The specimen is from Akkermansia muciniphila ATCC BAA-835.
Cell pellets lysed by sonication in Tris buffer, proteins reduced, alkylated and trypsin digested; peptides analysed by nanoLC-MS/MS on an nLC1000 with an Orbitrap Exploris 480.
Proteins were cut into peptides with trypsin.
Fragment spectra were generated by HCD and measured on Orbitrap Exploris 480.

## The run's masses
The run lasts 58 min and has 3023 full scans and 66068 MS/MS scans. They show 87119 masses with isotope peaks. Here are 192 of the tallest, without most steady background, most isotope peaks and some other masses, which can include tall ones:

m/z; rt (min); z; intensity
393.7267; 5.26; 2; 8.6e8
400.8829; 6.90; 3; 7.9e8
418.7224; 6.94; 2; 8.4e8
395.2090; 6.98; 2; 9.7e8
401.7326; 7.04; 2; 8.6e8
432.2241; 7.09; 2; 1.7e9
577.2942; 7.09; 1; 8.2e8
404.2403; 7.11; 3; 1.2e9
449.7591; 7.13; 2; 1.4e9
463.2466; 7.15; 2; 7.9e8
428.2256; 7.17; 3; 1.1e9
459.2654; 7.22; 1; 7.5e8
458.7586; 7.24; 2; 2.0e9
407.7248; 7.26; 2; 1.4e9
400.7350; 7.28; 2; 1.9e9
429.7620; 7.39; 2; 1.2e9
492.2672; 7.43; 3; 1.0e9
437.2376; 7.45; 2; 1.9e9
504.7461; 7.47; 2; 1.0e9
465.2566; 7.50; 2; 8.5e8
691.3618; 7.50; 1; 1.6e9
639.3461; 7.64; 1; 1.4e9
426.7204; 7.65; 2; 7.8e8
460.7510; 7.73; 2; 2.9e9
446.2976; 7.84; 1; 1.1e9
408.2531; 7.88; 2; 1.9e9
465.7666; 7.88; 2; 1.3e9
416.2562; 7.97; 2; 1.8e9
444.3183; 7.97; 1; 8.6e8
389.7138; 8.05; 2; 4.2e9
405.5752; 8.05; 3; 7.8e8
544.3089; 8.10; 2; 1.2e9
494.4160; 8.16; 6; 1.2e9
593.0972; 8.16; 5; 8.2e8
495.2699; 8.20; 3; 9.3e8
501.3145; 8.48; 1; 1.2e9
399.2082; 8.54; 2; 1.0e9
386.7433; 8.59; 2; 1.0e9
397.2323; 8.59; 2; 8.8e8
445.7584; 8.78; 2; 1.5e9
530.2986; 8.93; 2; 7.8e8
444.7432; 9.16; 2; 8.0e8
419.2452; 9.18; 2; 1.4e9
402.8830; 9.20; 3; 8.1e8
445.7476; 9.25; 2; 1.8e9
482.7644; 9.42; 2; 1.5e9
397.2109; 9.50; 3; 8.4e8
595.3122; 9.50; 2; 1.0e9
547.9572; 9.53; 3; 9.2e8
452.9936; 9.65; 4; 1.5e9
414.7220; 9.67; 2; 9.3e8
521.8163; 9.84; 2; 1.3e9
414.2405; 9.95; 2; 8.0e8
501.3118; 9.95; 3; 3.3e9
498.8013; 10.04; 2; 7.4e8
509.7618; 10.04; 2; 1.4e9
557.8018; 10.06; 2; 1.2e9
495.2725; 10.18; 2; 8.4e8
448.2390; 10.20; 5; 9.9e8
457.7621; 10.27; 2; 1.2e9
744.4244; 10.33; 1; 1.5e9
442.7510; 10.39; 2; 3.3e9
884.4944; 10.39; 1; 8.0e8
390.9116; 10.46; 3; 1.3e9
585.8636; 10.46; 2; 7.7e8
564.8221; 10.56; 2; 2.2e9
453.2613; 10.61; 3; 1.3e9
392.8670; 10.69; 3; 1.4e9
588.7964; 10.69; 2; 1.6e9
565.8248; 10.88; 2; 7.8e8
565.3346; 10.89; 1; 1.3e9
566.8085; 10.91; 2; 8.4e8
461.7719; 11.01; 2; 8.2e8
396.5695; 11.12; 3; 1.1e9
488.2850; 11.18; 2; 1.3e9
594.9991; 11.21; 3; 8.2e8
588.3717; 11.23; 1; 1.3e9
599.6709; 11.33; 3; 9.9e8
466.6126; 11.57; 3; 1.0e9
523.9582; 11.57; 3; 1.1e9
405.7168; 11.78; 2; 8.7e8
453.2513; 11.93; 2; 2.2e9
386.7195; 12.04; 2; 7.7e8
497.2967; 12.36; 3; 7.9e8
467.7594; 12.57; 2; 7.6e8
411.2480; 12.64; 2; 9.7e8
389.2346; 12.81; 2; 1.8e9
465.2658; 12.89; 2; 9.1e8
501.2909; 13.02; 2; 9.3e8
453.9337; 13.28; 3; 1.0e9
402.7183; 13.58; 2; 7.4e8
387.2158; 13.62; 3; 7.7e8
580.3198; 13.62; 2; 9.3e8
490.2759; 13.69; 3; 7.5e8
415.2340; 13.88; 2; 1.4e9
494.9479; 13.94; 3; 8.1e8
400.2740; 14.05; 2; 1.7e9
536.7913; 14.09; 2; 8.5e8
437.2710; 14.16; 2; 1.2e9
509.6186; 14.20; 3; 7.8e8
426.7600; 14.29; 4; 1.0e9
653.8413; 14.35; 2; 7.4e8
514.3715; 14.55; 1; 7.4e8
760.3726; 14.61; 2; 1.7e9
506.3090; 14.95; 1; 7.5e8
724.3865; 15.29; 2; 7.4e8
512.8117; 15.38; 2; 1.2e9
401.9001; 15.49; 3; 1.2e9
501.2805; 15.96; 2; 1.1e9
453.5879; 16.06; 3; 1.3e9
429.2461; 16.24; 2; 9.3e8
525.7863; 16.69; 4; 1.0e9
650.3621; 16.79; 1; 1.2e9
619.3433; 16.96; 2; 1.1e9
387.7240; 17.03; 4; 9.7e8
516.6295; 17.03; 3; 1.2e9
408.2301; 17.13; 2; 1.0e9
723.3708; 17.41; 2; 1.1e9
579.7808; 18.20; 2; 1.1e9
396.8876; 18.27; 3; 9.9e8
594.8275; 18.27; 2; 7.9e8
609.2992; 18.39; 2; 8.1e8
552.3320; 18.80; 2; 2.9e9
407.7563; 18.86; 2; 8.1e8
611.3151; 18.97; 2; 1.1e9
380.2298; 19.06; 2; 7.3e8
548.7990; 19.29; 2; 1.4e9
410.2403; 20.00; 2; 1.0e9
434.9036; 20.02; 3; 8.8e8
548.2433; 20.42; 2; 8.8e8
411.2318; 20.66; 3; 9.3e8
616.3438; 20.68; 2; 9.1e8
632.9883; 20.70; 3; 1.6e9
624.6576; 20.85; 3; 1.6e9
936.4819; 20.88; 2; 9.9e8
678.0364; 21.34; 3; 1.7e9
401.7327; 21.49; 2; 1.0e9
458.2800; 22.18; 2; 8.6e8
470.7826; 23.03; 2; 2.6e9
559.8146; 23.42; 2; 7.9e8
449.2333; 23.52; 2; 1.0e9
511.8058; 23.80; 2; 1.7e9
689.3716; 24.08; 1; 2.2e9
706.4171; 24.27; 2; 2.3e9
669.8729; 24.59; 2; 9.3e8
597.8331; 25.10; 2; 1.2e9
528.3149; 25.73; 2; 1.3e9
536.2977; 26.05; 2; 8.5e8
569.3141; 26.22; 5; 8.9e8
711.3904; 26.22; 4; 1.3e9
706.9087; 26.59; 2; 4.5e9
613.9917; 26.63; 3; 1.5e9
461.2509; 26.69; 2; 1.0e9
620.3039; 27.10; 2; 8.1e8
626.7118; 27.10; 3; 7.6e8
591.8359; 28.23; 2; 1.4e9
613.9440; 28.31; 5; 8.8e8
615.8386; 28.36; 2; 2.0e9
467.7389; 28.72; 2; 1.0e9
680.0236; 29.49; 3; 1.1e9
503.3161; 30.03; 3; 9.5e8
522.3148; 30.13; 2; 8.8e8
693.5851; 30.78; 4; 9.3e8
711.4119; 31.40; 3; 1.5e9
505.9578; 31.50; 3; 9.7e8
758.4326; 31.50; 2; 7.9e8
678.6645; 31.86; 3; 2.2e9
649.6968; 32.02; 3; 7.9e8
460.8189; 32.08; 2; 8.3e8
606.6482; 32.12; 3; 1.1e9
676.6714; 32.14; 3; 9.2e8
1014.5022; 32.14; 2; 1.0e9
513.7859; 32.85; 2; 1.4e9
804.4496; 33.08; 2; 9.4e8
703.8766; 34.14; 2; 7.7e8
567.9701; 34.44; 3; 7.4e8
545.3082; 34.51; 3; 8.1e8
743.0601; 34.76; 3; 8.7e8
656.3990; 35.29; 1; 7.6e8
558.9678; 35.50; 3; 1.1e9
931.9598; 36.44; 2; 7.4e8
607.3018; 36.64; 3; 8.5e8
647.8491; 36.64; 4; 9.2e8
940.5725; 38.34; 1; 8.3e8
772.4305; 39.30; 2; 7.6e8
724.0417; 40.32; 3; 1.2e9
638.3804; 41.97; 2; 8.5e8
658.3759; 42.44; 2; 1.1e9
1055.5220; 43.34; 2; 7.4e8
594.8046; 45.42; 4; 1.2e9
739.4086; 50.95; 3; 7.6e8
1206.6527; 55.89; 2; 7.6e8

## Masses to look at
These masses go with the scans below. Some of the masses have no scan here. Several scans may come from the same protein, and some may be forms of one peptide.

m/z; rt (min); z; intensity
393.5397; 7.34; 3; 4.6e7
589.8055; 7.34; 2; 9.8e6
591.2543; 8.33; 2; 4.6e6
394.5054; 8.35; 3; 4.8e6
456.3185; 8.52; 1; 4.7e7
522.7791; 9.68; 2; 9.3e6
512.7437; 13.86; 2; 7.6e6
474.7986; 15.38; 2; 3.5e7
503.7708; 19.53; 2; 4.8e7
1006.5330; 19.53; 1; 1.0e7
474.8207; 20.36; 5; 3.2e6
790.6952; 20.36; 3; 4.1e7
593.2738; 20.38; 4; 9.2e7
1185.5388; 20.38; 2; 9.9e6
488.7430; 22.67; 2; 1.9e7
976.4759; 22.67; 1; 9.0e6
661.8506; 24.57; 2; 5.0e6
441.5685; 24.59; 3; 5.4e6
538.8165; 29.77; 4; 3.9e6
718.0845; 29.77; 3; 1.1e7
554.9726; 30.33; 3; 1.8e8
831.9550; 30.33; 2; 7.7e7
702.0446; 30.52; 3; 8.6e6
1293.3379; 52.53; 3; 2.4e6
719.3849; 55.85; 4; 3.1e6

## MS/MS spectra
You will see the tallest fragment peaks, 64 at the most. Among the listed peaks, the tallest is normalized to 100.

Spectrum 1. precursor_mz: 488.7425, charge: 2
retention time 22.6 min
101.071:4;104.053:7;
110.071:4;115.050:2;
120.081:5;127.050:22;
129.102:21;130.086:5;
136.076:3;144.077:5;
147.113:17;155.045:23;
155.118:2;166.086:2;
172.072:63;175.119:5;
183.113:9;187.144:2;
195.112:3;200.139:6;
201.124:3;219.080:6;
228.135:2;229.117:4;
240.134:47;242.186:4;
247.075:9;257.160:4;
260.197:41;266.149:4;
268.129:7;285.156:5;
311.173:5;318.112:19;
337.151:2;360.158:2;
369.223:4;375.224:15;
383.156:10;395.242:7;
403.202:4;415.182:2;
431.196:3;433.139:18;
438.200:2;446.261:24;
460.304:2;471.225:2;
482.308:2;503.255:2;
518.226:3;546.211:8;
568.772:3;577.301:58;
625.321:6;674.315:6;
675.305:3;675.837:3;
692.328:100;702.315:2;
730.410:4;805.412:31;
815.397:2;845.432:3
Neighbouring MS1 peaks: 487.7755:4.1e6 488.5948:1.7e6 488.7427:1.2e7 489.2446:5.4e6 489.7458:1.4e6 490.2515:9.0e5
Annotation:
  104.053 imm. M
  129.102 y1-H2O
  130.086 y1-NH3
  144.077 a2
  147.113 y1
  155.045 b2-NH3
  172.072 b2
  200.139 internal NI-CO
  201.124 internal ID-CO
  219.080 internal DM-CO
  228.135 internal NI
  229.117 internal ID
  242.186 y2-H2O
  247.075 internal DM
  257.160 a3
  260.197 y2
  268.129 b3-NH3
  285.156 b3
  318.112 internal DMA
  360.158 internal IDM
  375.224 y3
  383.156 b4-NH3
  431.196 internal IDMA
  433.139 internal DMAD
  446.261 y4
  577.301 y5
  674.315 y6-H2O
  675.305 y6-NH3
  692.328 y6
  805.412 y7
Rank 1: GNIDMADLK (prob. 99%)
Protein: Glycine dehydrogenase (decarboxylating) (gcvP, B2UNH4)

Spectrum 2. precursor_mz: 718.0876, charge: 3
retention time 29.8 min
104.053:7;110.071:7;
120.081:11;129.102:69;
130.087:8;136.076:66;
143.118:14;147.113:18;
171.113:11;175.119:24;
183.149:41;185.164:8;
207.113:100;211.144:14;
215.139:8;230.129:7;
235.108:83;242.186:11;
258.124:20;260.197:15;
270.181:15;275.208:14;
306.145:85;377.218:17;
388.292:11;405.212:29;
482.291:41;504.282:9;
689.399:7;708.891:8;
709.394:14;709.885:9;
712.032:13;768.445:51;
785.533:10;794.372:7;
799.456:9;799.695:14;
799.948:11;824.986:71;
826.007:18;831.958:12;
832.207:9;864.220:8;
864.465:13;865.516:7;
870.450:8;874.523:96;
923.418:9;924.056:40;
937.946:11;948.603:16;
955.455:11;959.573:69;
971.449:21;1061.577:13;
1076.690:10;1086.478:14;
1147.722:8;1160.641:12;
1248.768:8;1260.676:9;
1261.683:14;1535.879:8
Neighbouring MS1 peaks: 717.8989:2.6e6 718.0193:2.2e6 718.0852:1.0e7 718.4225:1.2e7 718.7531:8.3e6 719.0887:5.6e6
Annotation:
  129.102 y1-H2O
  130.087 y1-NH3
  136.076 imm. Y
  143.118 internal AV-CO
  147.113 y1
  171.113 internal AV
  207.113 a2
  215.139 internal IT
  235.108 b2
  242.186 internal LK
  270.181 internal AVV
  275.208 y2
  306.145 b3
  377.218 a4
  388.292 y3
  405.212 b4
  504.282 b5
  768.445 y14 2+
  824.986 y15 2+
  865.516 y16-H2O 2+
  874.523 y16 2+
  924.056 y17 2+
  959.573 y18 2+
  1076.690 y9
  1147.722 y10
  1248.768 y11
  1535.879 y14
Rank 1: AYAVVITGETAKYGNIILKK (prob. 99%)
Protein: RbsD or FucU transport (Amuc_2101, B2UPN2)

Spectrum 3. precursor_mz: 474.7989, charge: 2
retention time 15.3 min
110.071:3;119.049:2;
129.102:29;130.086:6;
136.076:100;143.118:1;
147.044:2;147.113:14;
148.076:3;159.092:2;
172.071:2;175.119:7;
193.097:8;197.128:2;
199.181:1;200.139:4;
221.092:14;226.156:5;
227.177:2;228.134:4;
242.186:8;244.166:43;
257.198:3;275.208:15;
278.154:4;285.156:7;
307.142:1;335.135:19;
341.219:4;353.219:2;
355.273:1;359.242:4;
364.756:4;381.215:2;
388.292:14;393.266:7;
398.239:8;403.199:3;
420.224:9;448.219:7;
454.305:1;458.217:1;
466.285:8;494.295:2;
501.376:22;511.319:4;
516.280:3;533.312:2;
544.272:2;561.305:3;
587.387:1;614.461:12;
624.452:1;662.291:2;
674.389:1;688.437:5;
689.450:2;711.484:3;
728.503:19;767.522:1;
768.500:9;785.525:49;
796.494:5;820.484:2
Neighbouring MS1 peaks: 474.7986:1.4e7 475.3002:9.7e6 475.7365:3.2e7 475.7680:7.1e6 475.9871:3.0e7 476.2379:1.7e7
Against scan 2, the neutral mass is about 1203.66 Da lighter. Shared peaks include scan 2's y1, y2 and y3.
Annotation:
  129.102 y1-H2O
  130.086 y1-NH3
  136.076 imm. Y
  147.113 y1
  172.071 internal GN
  193.097 a2
  199.181 internal II-CO
  200.139 internal NI-CO
  221.092 b2
  227.177 internal II
  228.134 internal NI
  242.186 internal LK
  257.198 y2-H2O
  275.208 y2
  285.156 internal GNI
  307.142 a3
  335.135 b3
  341.219 internal NII
  355.273 internal ILK
  364.756 y6 2+
  388.292 y3
  393.266 y7 2+
  398.239 internal GNII
  420.224 a4
  448.219 b4
  454.305 internal NIIL
  466.285 precursor-NH3 2+
  501.376 y4
  533.312 a5
  544.272 b5-NH3
  561.305 b5
  614.461 y5
  674.389 b6
  711.484 y6-NH3
  728.503 y6
  768.500 y7-NH3
  785.525 y7
Rank 1: YGNIILKK (prob. 99%)
Protein: RbsD or FucU transport (Amuc_2101, B2UPN2)

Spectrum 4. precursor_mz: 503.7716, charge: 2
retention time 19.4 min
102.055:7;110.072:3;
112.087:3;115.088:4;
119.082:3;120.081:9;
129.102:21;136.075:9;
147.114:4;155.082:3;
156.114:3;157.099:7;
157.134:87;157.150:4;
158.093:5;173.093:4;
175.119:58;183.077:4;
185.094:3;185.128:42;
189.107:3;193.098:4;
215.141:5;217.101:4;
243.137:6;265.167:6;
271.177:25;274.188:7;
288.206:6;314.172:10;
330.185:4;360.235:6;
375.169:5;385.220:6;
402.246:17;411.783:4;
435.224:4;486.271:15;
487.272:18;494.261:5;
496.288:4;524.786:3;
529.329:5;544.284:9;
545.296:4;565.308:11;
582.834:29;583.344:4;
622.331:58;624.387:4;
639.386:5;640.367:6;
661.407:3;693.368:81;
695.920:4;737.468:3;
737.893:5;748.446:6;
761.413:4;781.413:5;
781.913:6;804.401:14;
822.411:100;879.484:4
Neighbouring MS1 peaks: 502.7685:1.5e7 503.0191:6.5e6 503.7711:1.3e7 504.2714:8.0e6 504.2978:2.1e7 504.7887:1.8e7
Annotation:
  102.055 imm. E
  112.087 imm. R-NH3
  136.075 imm. Y
  157.134 a2
  158.093 y1-NH3
  175.119 y1
  185.128 b2
  271.177 y2-NH3
  288.206 y2
  314.172 b3
  385.220 y3-NH3
  402.246 y3
  565.308 y4
  622.331 y5
  693.368 y6
  804.401 y7-H2O
  822.411 y7
Rank 1: ALEAGYNIR (prob. 99%)
Protein: Glycine dehydrogenase (decarboxylating) (gcvP, B2UNH4)

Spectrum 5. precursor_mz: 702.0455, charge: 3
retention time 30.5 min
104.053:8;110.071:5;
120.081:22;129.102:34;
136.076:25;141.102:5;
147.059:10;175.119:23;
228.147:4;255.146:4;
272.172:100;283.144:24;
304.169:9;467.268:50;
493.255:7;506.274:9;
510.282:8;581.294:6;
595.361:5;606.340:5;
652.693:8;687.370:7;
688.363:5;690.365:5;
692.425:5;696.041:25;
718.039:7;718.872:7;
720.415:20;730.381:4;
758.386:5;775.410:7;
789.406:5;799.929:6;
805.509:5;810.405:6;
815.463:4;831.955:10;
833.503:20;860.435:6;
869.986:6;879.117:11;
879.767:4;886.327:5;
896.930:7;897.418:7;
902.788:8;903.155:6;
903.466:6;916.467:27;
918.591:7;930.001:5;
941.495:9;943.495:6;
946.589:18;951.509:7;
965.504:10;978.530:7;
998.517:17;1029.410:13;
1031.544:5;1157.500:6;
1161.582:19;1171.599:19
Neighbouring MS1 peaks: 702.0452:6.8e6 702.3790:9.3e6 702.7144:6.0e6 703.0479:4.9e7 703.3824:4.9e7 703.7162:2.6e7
Annotation:
  104.053 imm. M
  136.076 imm. Y
  175.119 y1
  467.268 y8 2+
  506.274 y4
  690.365 y12 2+
  696.041 precursor-H2O 3+
  718.872 y13 2+
  775.410 y14 2+
  799.929 b15 2+
  831.955 y15 2+
  930.001 y17-NH3 2+
  943.495 b9
  965.504 b18 2+
  978.530 y18-NH3 2+
  1171.599 b11
Rank 1: MPGRLIGMSIDTLGRPAYR (prob. 90%)
Protein: Glycine dehydrogenase (decarboxylating) (gcvP, B2UNH4)
Likely co-fragmented peptide: ARPGGAPILLKDCYNFDPR (3+, m/z 701.70): b2 228.147, y2 272.172, b6 510.282, b8 720.415, b9 833.503, b10 946.589, y8 1029.410, y9 1157.500

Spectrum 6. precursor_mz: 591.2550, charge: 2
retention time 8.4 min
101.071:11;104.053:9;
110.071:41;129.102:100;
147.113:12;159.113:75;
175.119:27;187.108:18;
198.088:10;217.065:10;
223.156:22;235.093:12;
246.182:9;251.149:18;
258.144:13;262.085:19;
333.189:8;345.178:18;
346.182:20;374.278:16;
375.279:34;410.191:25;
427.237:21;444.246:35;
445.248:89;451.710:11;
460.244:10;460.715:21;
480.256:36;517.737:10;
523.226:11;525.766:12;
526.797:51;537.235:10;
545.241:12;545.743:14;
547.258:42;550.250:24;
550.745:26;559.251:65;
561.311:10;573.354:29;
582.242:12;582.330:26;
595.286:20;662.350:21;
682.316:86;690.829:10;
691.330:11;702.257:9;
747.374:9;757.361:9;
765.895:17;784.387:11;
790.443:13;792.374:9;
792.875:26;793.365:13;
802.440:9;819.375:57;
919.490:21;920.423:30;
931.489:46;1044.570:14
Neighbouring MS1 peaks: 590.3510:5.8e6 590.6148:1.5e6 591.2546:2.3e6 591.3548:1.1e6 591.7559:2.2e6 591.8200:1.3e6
Annotation:
  104.053 imm. M
  110.071 imm. H
  175.119 y1
  198.088 b2-CH4SO
  262.085 b2
  333.189 y3
  410.191 y7 2+
  451.710 y8-H2O 2+
  460.715 y8 2+
  480.256 y4
  517.737 y9 2+
  523.226 b5-CH4SO
  595.286 y5
  682.316 y6
  702.257 b6
  819.375 y7
  920.423 y8
Rank 1: M(ox)NTHSDFASR (prob. 99%)
Protein: Glycine dehydrogenase (decarboxylating) (gcvP, B2UNH4)

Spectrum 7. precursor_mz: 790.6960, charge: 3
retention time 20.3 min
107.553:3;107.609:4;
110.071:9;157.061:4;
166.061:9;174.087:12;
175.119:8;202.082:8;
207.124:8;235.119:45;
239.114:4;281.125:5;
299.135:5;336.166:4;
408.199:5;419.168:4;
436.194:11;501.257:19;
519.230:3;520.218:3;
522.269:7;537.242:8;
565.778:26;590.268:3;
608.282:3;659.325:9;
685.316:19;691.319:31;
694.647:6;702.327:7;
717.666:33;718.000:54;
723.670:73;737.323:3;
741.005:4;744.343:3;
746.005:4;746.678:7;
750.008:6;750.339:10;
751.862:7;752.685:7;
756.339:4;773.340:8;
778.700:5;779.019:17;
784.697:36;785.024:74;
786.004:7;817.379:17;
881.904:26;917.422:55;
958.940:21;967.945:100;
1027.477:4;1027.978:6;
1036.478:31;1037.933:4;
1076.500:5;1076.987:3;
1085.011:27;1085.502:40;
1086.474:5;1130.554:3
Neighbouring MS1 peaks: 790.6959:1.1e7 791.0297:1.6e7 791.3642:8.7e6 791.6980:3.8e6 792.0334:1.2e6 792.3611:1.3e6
Annotation:
  110.071 imm. H
  174.087 a2
  175.119 y1
  202.082 b2
  207.124 internal PH-CO
  235.119 internal PH
  239.114 internal HT
  281.125 b3-H2O
  299.135 b3
  336.166 internal PHT
  408.199 a4
  419.168 b4-NH3
  436.194 b4
  501.257 y7 2+
  519.230 b5-H2O
  520.218 b5-NH3
  522.269 y4
  537.242 b5
  565.778 y8 2+
  590.268 b6-H2O
  608.282 b6
  659.325 y5
  691.319 y17 3+
  702.327 y11 2+
  723.670 y18 3+
  737.323 b7
  751.862 y12 2+
  752.685 y19 3+
  784.697 precursor-H2O 3+
  785.024 precursor-NH3 3+
  817.379 y13 2+
  881.904 y14 2+
  917.422 y15 2+
  958.940 y16-H2O 2+
  967.945 y16 2+
  1027.477 y17-H2O 2+
  1027.978 y17-H2O 2+ isotope
  1036.478 y17 2+
  1085.011 y18 2+
  1130.554 y8
Rank 1: NSPHTAEMVSADEWRHPYSR (prob. 99%)
Protein: Glycine dehydrogenase (decarboxylating) (gcvP, B2UNH4)

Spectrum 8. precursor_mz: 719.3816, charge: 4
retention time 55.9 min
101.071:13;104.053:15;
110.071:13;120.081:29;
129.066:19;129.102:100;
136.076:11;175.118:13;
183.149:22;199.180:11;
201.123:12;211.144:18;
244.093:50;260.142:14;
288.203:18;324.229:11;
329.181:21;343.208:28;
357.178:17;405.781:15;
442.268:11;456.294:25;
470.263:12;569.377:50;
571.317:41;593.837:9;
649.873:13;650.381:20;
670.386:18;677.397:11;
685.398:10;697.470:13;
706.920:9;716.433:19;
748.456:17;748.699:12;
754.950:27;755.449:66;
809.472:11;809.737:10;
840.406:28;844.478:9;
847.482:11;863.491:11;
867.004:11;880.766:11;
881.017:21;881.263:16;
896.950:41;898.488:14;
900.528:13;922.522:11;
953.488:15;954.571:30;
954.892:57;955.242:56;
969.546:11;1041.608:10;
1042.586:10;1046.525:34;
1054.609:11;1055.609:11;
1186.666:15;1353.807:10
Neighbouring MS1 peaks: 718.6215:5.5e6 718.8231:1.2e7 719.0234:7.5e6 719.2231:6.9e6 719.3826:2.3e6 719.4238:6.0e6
Annotation:
  104.053 imm. M
  136.076 imm. Y
  175.118 y1
  288.203 y2
  571.317 y5
  670.386 y6
  840.406 b14 2+
  896.950 b15 2+
  898.488 y8
  953.488 b16 2+
  969.546 y9
  1046.525 b18 2+
Rank 1: REMLDSLGYRTLDELIADIVPADIR (prob. 90%)
Protein: Glycine dehydrogenase (decarboxylating) (gcvP, B2UNH4)
Likely co-fragmented peptide: AGDLLMKPLLENLRKQLFPLLMEDLKILPAR (5+, m/z 718.62): b2 129.066, b3 244.093, y3 343.208, b4 357.178, y4 456.294, b5 470.263, y5 569.377, y6 697.470

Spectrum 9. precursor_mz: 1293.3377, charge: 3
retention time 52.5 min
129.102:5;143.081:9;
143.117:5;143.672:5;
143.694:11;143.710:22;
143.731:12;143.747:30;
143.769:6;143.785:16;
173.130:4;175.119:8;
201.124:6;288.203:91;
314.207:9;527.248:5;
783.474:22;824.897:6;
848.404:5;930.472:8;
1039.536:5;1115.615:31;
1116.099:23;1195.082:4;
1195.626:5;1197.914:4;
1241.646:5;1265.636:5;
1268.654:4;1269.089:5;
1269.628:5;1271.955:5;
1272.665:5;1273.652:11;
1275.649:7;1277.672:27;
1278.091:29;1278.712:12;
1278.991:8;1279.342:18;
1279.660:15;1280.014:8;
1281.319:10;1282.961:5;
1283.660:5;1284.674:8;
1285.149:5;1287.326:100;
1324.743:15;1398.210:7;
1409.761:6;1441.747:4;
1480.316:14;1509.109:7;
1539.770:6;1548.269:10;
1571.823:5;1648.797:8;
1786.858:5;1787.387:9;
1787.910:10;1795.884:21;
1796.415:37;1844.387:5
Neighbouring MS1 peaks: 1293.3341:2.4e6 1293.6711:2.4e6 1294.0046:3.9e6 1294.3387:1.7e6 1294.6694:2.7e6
Relative to scan 8, the neutral mass is about 1003.49 Da heavier. The peaks in common include scan 8's y1 and y2. Moved by the same mass, divided by the ion's charge: that scan's b18 2+ to 1548.269 (b27 2+ here).
Annotation:
  173.130 internal SL-CO
  175.119 y1
  201.124 internal SL
  288.203 y2
  783.474 y7
  824.897 b14 2+
  848.404 b8
  1115.615 y20 2+
  1287.326 precursor-H2O 3+
  1324.743 y12
  1539.770 b27-NH3 2+
  1548.269 b27 2+
  1571.823 y27-NH3 2+
  1648.797 b14
  1787.387 b32-NH3 2+
  1795.884 b32 2+
Rank 1: HIGPQGEERREMLDSLGYRTLDELIADIVPADIR (prob. 60%)
Protein: Glycine dehydrogenase (decarboxylating) (gcvP, B2UNH4), if the peptide is right

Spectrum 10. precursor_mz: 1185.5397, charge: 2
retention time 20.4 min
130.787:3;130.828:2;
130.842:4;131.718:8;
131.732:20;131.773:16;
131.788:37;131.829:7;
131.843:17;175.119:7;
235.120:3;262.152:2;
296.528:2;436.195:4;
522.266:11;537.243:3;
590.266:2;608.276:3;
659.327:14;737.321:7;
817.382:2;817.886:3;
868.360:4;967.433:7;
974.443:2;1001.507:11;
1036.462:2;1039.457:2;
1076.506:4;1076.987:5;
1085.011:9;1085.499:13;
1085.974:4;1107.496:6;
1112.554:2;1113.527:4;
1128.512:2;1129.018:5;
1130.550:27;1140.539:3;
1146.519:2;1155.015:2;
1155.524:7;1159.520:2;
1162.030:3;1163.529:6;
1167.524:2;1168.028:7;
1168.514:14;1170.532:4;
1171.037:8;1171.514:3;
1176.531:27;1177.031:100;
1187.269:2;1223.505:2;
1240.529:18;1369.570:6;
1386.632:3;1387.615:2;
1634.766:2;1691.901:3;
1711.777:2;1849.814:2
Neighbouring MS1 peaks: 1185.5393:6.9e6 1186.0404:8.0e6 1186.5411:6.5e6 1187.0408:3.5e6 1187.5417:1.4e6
Same neutral mass as scan 7, in a different charge state and at about the same time. The peaks in common include that scan's b7, y1, y4, y5, y8, y13 2+, y17 2+ and y18 2+.
Annotation:
  175.119 y1
  235.120 internal PH
  262.152 y2
  436.195 b4
  522.266 y4
  537.243 b5
  590.266 b6-H2O
  608.276 b6
  659.327 y5
  737.321 b7
  817.382 y13 2+
  817.886 y13 2+ isotope
  868.360 b8
  967.433 b9
  1001.507 y7
  1036.462 y17 2+
  1085.011 y18 2+
  1107.496 b11-H2O
  1112.554 y8-H2O
  1113.527 y8-NH3
  1128.512 y19 2+
  1129.018 y19 2+ isotope
  1130.550 y8
  1176.531 precursor-H2O 2+
  1177.031 precursor-NH3 2+
  1223.505 b12-NH3
  1240.529 b12
  1369.570 b13
  1386.632 y11-NH3
Rank 1: NSPHTAEMVSADEWRHPYSR (prob. 99%)
Protein: Glycine dehydrogenase (decarboxylating) (gcvP, B2UNH4)

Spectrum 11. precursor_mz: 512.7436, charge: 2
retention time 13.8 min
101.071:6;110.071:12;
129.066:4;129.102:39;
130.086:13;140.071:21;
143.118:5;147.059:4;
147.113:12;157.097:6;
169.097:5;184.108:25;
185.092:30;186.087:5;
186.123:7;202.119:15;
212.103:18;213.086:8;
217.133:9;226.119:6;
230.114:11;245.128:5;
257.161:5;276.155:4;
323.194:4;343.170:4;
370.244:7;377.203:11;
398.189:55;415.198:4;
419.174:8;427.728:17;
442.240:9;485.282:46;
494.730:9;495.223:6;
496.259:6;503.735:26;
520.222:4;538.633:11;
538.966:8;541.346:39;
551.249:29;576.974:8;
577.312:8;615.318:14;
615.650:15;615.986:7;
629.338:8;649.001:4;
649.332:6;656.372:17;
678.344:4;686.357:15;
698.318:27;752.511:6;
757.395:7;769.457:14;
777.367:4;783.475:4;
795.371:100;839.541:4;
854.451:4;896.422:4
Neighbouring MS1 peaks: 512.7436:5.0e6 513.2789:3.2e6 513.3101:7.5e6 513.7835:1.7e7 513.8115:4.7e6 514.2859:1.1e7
Annotation:
  101.071 a1
  129.102 y1-H2O
  130.086 y1-NH3
  147.113 y1
  202.119 a2
  212.103 b2-H2O
  213.086 b2-NH3
  230.114 b2
  276.155 y2
  377.203 y3
  398.189 y6 2+
  419.174 internal PFC(pam)
  503.735 precursor-H2O 2+
  520.222 internal TPFC(pam)
  551.249 y4
  698.318 y5
  777.367 y6-H2O
  795.371 y6
  896.422 y7
Rank 1: QTPFC(pam)TEK (prob. 90%)
Protein: Glycine dehydrogenase (decarboxylating) (gcvP, B2UNH4)

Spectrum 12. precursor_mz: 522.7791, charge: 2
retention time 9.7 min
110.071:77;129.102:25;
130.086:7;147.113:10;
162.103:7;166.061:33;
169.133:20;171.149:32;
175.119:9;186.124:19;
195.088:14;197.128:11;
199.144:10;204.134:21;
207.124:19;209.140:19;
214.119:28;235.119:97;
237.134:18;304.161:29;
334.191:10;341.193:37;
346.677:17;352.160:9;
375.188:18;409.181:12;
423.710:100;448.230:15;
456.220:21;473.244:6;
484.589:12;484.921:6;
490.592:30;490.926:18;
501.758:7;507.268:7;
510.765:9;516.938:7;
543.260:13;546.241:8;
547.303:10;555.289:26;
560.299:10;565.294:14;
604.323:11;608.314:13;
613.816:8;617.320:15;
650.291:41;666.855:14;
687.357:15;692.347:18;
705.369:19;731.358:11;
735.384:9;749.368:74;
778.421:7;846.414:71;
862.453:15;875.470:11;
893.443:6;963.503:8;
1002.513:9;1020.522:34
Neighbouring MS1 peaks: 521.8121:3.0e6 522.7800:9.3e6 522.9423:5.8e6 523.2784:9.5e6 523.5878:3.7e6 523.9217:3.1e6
Annotation:
  171.149 a2
  175.119 y1
  199.144 b2
  304.161 y2
  375.188 y6 2+
  423.710 y7 2+
  473.244 y8 2+
  543.260 internal PVKCD
  650.291 y5
  749.368 y6
  846.414 y7
Rank 1: VVPVKCDER (prob. 99%)
Protein: Glycine dehydrogenase (decarboxylating) (gcvP, B2UNH4)

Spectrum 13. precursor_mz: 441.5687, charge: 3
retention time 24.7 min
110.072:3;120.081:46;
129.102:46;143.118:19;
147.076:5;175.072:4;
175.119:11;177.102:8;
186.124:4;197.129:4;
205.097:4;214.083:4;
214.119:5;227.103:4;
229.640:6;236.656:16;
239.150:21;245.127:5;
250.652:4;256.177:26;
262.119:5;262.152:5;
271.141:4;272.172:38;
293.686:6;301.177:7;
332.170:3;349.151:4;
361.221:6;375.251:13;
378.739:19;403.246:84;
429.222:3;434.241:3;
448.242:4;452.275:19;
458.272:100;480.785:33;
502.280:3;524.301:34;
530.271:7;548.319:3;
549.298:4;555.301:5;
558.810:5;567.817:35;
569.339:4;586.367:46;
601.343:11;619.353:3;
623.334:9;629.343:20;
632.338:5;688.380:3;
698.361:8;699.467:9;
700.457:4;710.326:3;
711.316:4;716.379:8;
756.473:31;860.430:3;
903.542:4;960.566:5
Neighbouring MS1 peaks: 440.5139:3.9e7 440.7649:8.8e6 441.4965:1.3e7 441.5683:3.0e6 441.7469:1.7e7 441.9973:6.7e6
Annotation:
  110.072 imm. H
  143.118 a2
  175.119 y1
  272.172 y2
  698.361 y6-H2O
  710.326 b7
  716.379 y6
Rank 1: GLVAHECILDPR (prob. 90%)
Protein: Glycine dehydrogenase (decarboxylating) (gcvP, B2UNH4)
Likely co-fragmented peptide: VRFPESSGFGIKPVSR (4+, m/z 441.50): b2 256.177, y2 262.152, y3 361.221, b3 403.246, y4 458.272, y5 586.367, b5 629.343, y7 756.473, b8 860.430, y8 903.542, y9 960.566

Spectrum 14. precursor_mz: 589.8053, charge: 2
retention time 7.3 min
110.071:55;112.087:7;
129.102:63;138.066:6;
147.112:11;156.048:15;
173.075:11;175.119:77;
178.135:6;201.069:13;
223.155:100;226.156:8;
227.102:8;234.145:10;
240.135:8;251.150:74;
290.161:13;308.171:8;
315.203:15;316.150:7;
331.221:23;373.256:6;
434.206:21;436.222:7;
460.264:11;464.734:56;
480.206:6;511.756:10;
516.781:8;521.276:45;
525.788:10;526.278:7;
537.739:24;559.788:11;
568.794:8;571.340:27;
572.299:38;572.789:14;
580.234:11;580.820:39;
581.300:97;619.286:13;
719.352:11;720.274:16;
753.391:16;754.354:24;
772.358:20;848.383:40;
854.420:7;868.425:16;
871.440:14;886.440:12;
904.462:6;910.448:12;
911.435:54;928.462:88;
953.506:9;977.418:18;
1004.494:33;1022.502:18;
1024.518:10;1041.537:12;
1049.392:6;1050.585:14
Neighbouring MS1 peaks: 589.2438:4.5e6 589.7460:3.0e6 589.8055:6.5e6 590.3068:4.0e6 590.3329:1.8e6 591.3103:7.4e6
Annotation:
  110.071 imm. H
  112.087 imm. R-NH3
  175.119 y1
  223.155 a2
  251.150 b2
  290.161 b3-H2O
  308.171 b3
  331.221 y2
  436.222 y7 2+
  460.264 y3
  464.734 y8 2+
  521.276 y9 2+
  572.299 b6-H2O
  581.300 precursor-NH3 2+
  719.352 b7
  848.383 b8
  854.420 y7-NH3
  871.440 y7
  910.448 y8-H2O
  911.435 y8-NH3
  928.462 y8
  1004.494 b9
  1024.518 y9-NH3
  1041.537 y9
Rank 1: HIGPQGEERR (prob. 99%)
Protein: Glycine dehydrogenase (decarboxylating) (gcvP, B2UNH4)

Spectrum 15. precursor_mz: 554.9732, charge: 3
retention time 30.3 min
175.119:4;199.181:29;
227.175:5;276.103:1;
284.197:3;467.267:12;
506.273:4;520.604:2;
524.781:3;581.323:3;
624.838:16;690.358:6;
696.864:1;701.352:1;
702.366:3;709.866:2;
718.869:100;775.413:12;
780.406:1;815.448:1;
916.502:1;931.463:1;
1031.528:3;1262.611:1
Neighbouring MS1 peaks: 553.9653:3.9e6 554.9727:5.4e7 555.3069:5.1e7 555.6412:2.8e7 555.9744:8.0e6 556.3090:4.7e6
Relative to scan 5, this peptide measures about 441.22 Da lighter. Shared peaks include scan 5's y1, y4, y8 2+, y12 2+, y13 2+ and y14 2+.
Annotation:
  175.119 y1
  199.181 a2
  227.175 b2
  276.103 internal GMS
  284.197 b3
  467.267 y8 2+
  506.273 y4
  524.781 y9 2+
  581.323 y10 2+
  624.838 y11 2+
  690.358 y12 2+
  702.366 y6-NH3
  709.866 y13-H2O 2+
  718.869 y13 2+
  775.413 y14 2+
  815.448 y7-NH3
  916.502 y8-NH3
  1031.528 y9-NH3
Rank 1: LIGMSIDTLGRPAYR (prob. 99%)
Protein: Glycine dehydrogenase (decarboxylating) (gcvP, B2UNH4)

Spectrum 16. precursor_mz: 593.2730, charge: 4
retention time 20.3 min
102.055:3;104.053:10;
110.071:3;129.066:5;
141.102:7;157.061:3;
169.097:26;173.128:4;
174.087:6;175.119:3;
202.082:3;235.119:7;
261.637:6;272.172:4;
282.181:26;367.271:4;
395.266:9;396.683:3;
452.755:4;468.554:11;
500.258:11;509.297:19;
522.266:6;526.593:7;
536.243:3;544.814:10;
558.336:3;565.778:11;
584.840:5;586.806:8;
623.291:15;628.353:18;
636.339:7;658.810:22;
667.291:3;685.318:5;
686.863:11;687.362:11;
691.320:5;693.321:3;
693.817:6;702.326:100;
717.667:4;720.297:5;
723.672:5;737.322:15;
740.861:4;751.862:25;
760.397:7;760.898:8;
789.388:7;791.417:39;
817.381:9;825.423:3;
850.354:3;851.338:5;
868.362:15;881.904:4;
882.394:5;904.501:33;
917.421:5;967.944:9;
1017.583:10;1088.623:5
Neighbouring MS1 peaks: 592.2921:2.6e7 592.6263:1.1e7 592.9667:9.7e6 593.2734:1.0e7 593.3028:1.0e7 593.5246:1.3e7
Same neutral mass as scan 10, in a different charge state and at about the same time. Recurring here: that scan's b7, b8, y1, y4 and y13 2+.
Annotation:
  102.055 imm. E
  104.053 imm. M
  110.071 imm. H
  174.087 a2
  175.119 y1
  202.082 b2
  235.119 internal PH
  261.637 y4 2+
  468.554 y11 3+
  522.266 y4
  536.243 internal PHTAE
  565.778 y8 2+
  623.291 y9 2+
  658.810 y10 2+
  667.291 internal PHTAEM
  691.320 y17 3+
  693.321 y11-H2O 2+
  693.817 y11-NH3 2+
  702.326 y11 2+
  720.297 b7-NH3
  723.672 y18 3+
  737.322 b7
  751.862 y12 2+
  817.381 y13 2+
  850.354 b8-H2O
  851.338 b8-NH3
  868.362 b8
  881.904 y14 2+
  917.421 y15 2+
  967.944 y16 2+
Rank 1: NSPHTAEMVSADEWRHPYSR (prob. 99%)
Protein: Glycine dehydrogenase (decarboxylating) (gcvP, B2UNH4)

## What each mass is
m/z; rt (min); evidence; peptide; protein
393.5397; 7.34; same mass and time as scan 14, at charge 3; HIGPQGEERR; gcvP
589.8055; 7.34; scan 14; HIGPQGEERR; gcvP
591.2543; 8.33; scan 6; M(ox)NTHSDFASR; gcvP
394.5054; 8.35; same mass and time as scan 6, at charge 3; M(ox)NTHSDFASR; gcvP
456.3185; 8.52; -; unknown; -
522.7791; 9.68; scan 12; VVPVKCDER; gcvP
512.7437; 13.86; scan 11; QTPFC(pam)TEK; gcvP
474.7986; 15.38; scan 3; YGNIILKK; RbsD or FucU transport (B2UPN2)
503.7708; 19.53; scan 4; ALEAGYNIR; gcvP
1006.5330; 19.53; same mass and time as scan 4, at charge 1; ALEAGYNIR; gcvP
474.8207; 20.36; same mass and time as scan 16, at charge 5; NSPHTAEMVSADEWRHPYSR; gcvP
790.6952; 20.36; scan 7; NSPHTAEMVSADEWRHPYSR; gcvP
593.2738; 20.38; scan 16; NSPHTAEMVSADEWRHPYSR; gcvP
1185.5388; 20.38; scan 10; NSPHTAEMVSADEWRHPYSR; gcvP
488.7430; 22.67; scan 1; GNIDMADLK; gcvP
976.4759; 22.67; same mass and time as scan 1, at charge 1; GNIDMADLK; gcvP
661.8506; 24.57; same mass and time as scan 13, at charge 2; GLVAHECILDPR; gcvP
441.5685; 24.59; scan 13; GLVAHECILDPR; gcvP
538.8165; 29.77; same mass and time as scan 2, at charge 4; AYAVVITGETAKYGNIILKK; RbsD or FucU transport (B2UPN2)
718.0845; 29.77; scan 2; AYAVVITGETAKYGNIILKK; RbsD or FucU transport (B2UPN2)
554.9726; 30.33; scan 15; LIGMSIDTLGRPAYR; gcvP
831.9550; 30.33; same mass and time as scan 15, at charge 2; LIGMSIDTLGRPAYR; gcvP
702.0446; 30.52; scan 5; MPGRLIGMSIDTLGRPAYR; gcvP
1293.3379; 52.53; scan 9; HIGPQGEERREMLDSLGYRTLDELIADIVPADIR (uncertain); gcvP, if the peptide is right
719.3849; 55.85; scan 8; REMLDSLGYRTLDELIADIVPADIR; gcvP

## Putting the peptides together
- Scans 1, 4, 5, 6, 7, 8, 10, 11, 12, 13, 14, 15 and 16: 11 peptides of Glycine dehydrogenase (decarboxylating) (gcvP, B2UNH4). These scans cover residues 1-44, 291-309, 400-408, 458-465, 607-624, 792-803 and 882-901 of its 948 residues. Scan 9 may belong here too.
- Scans 2 and 3: 2 peptides of RbsD or FucU transport (Amuc_2101, B2UPN2). These scans cover residues 114-133 of its 139 residues.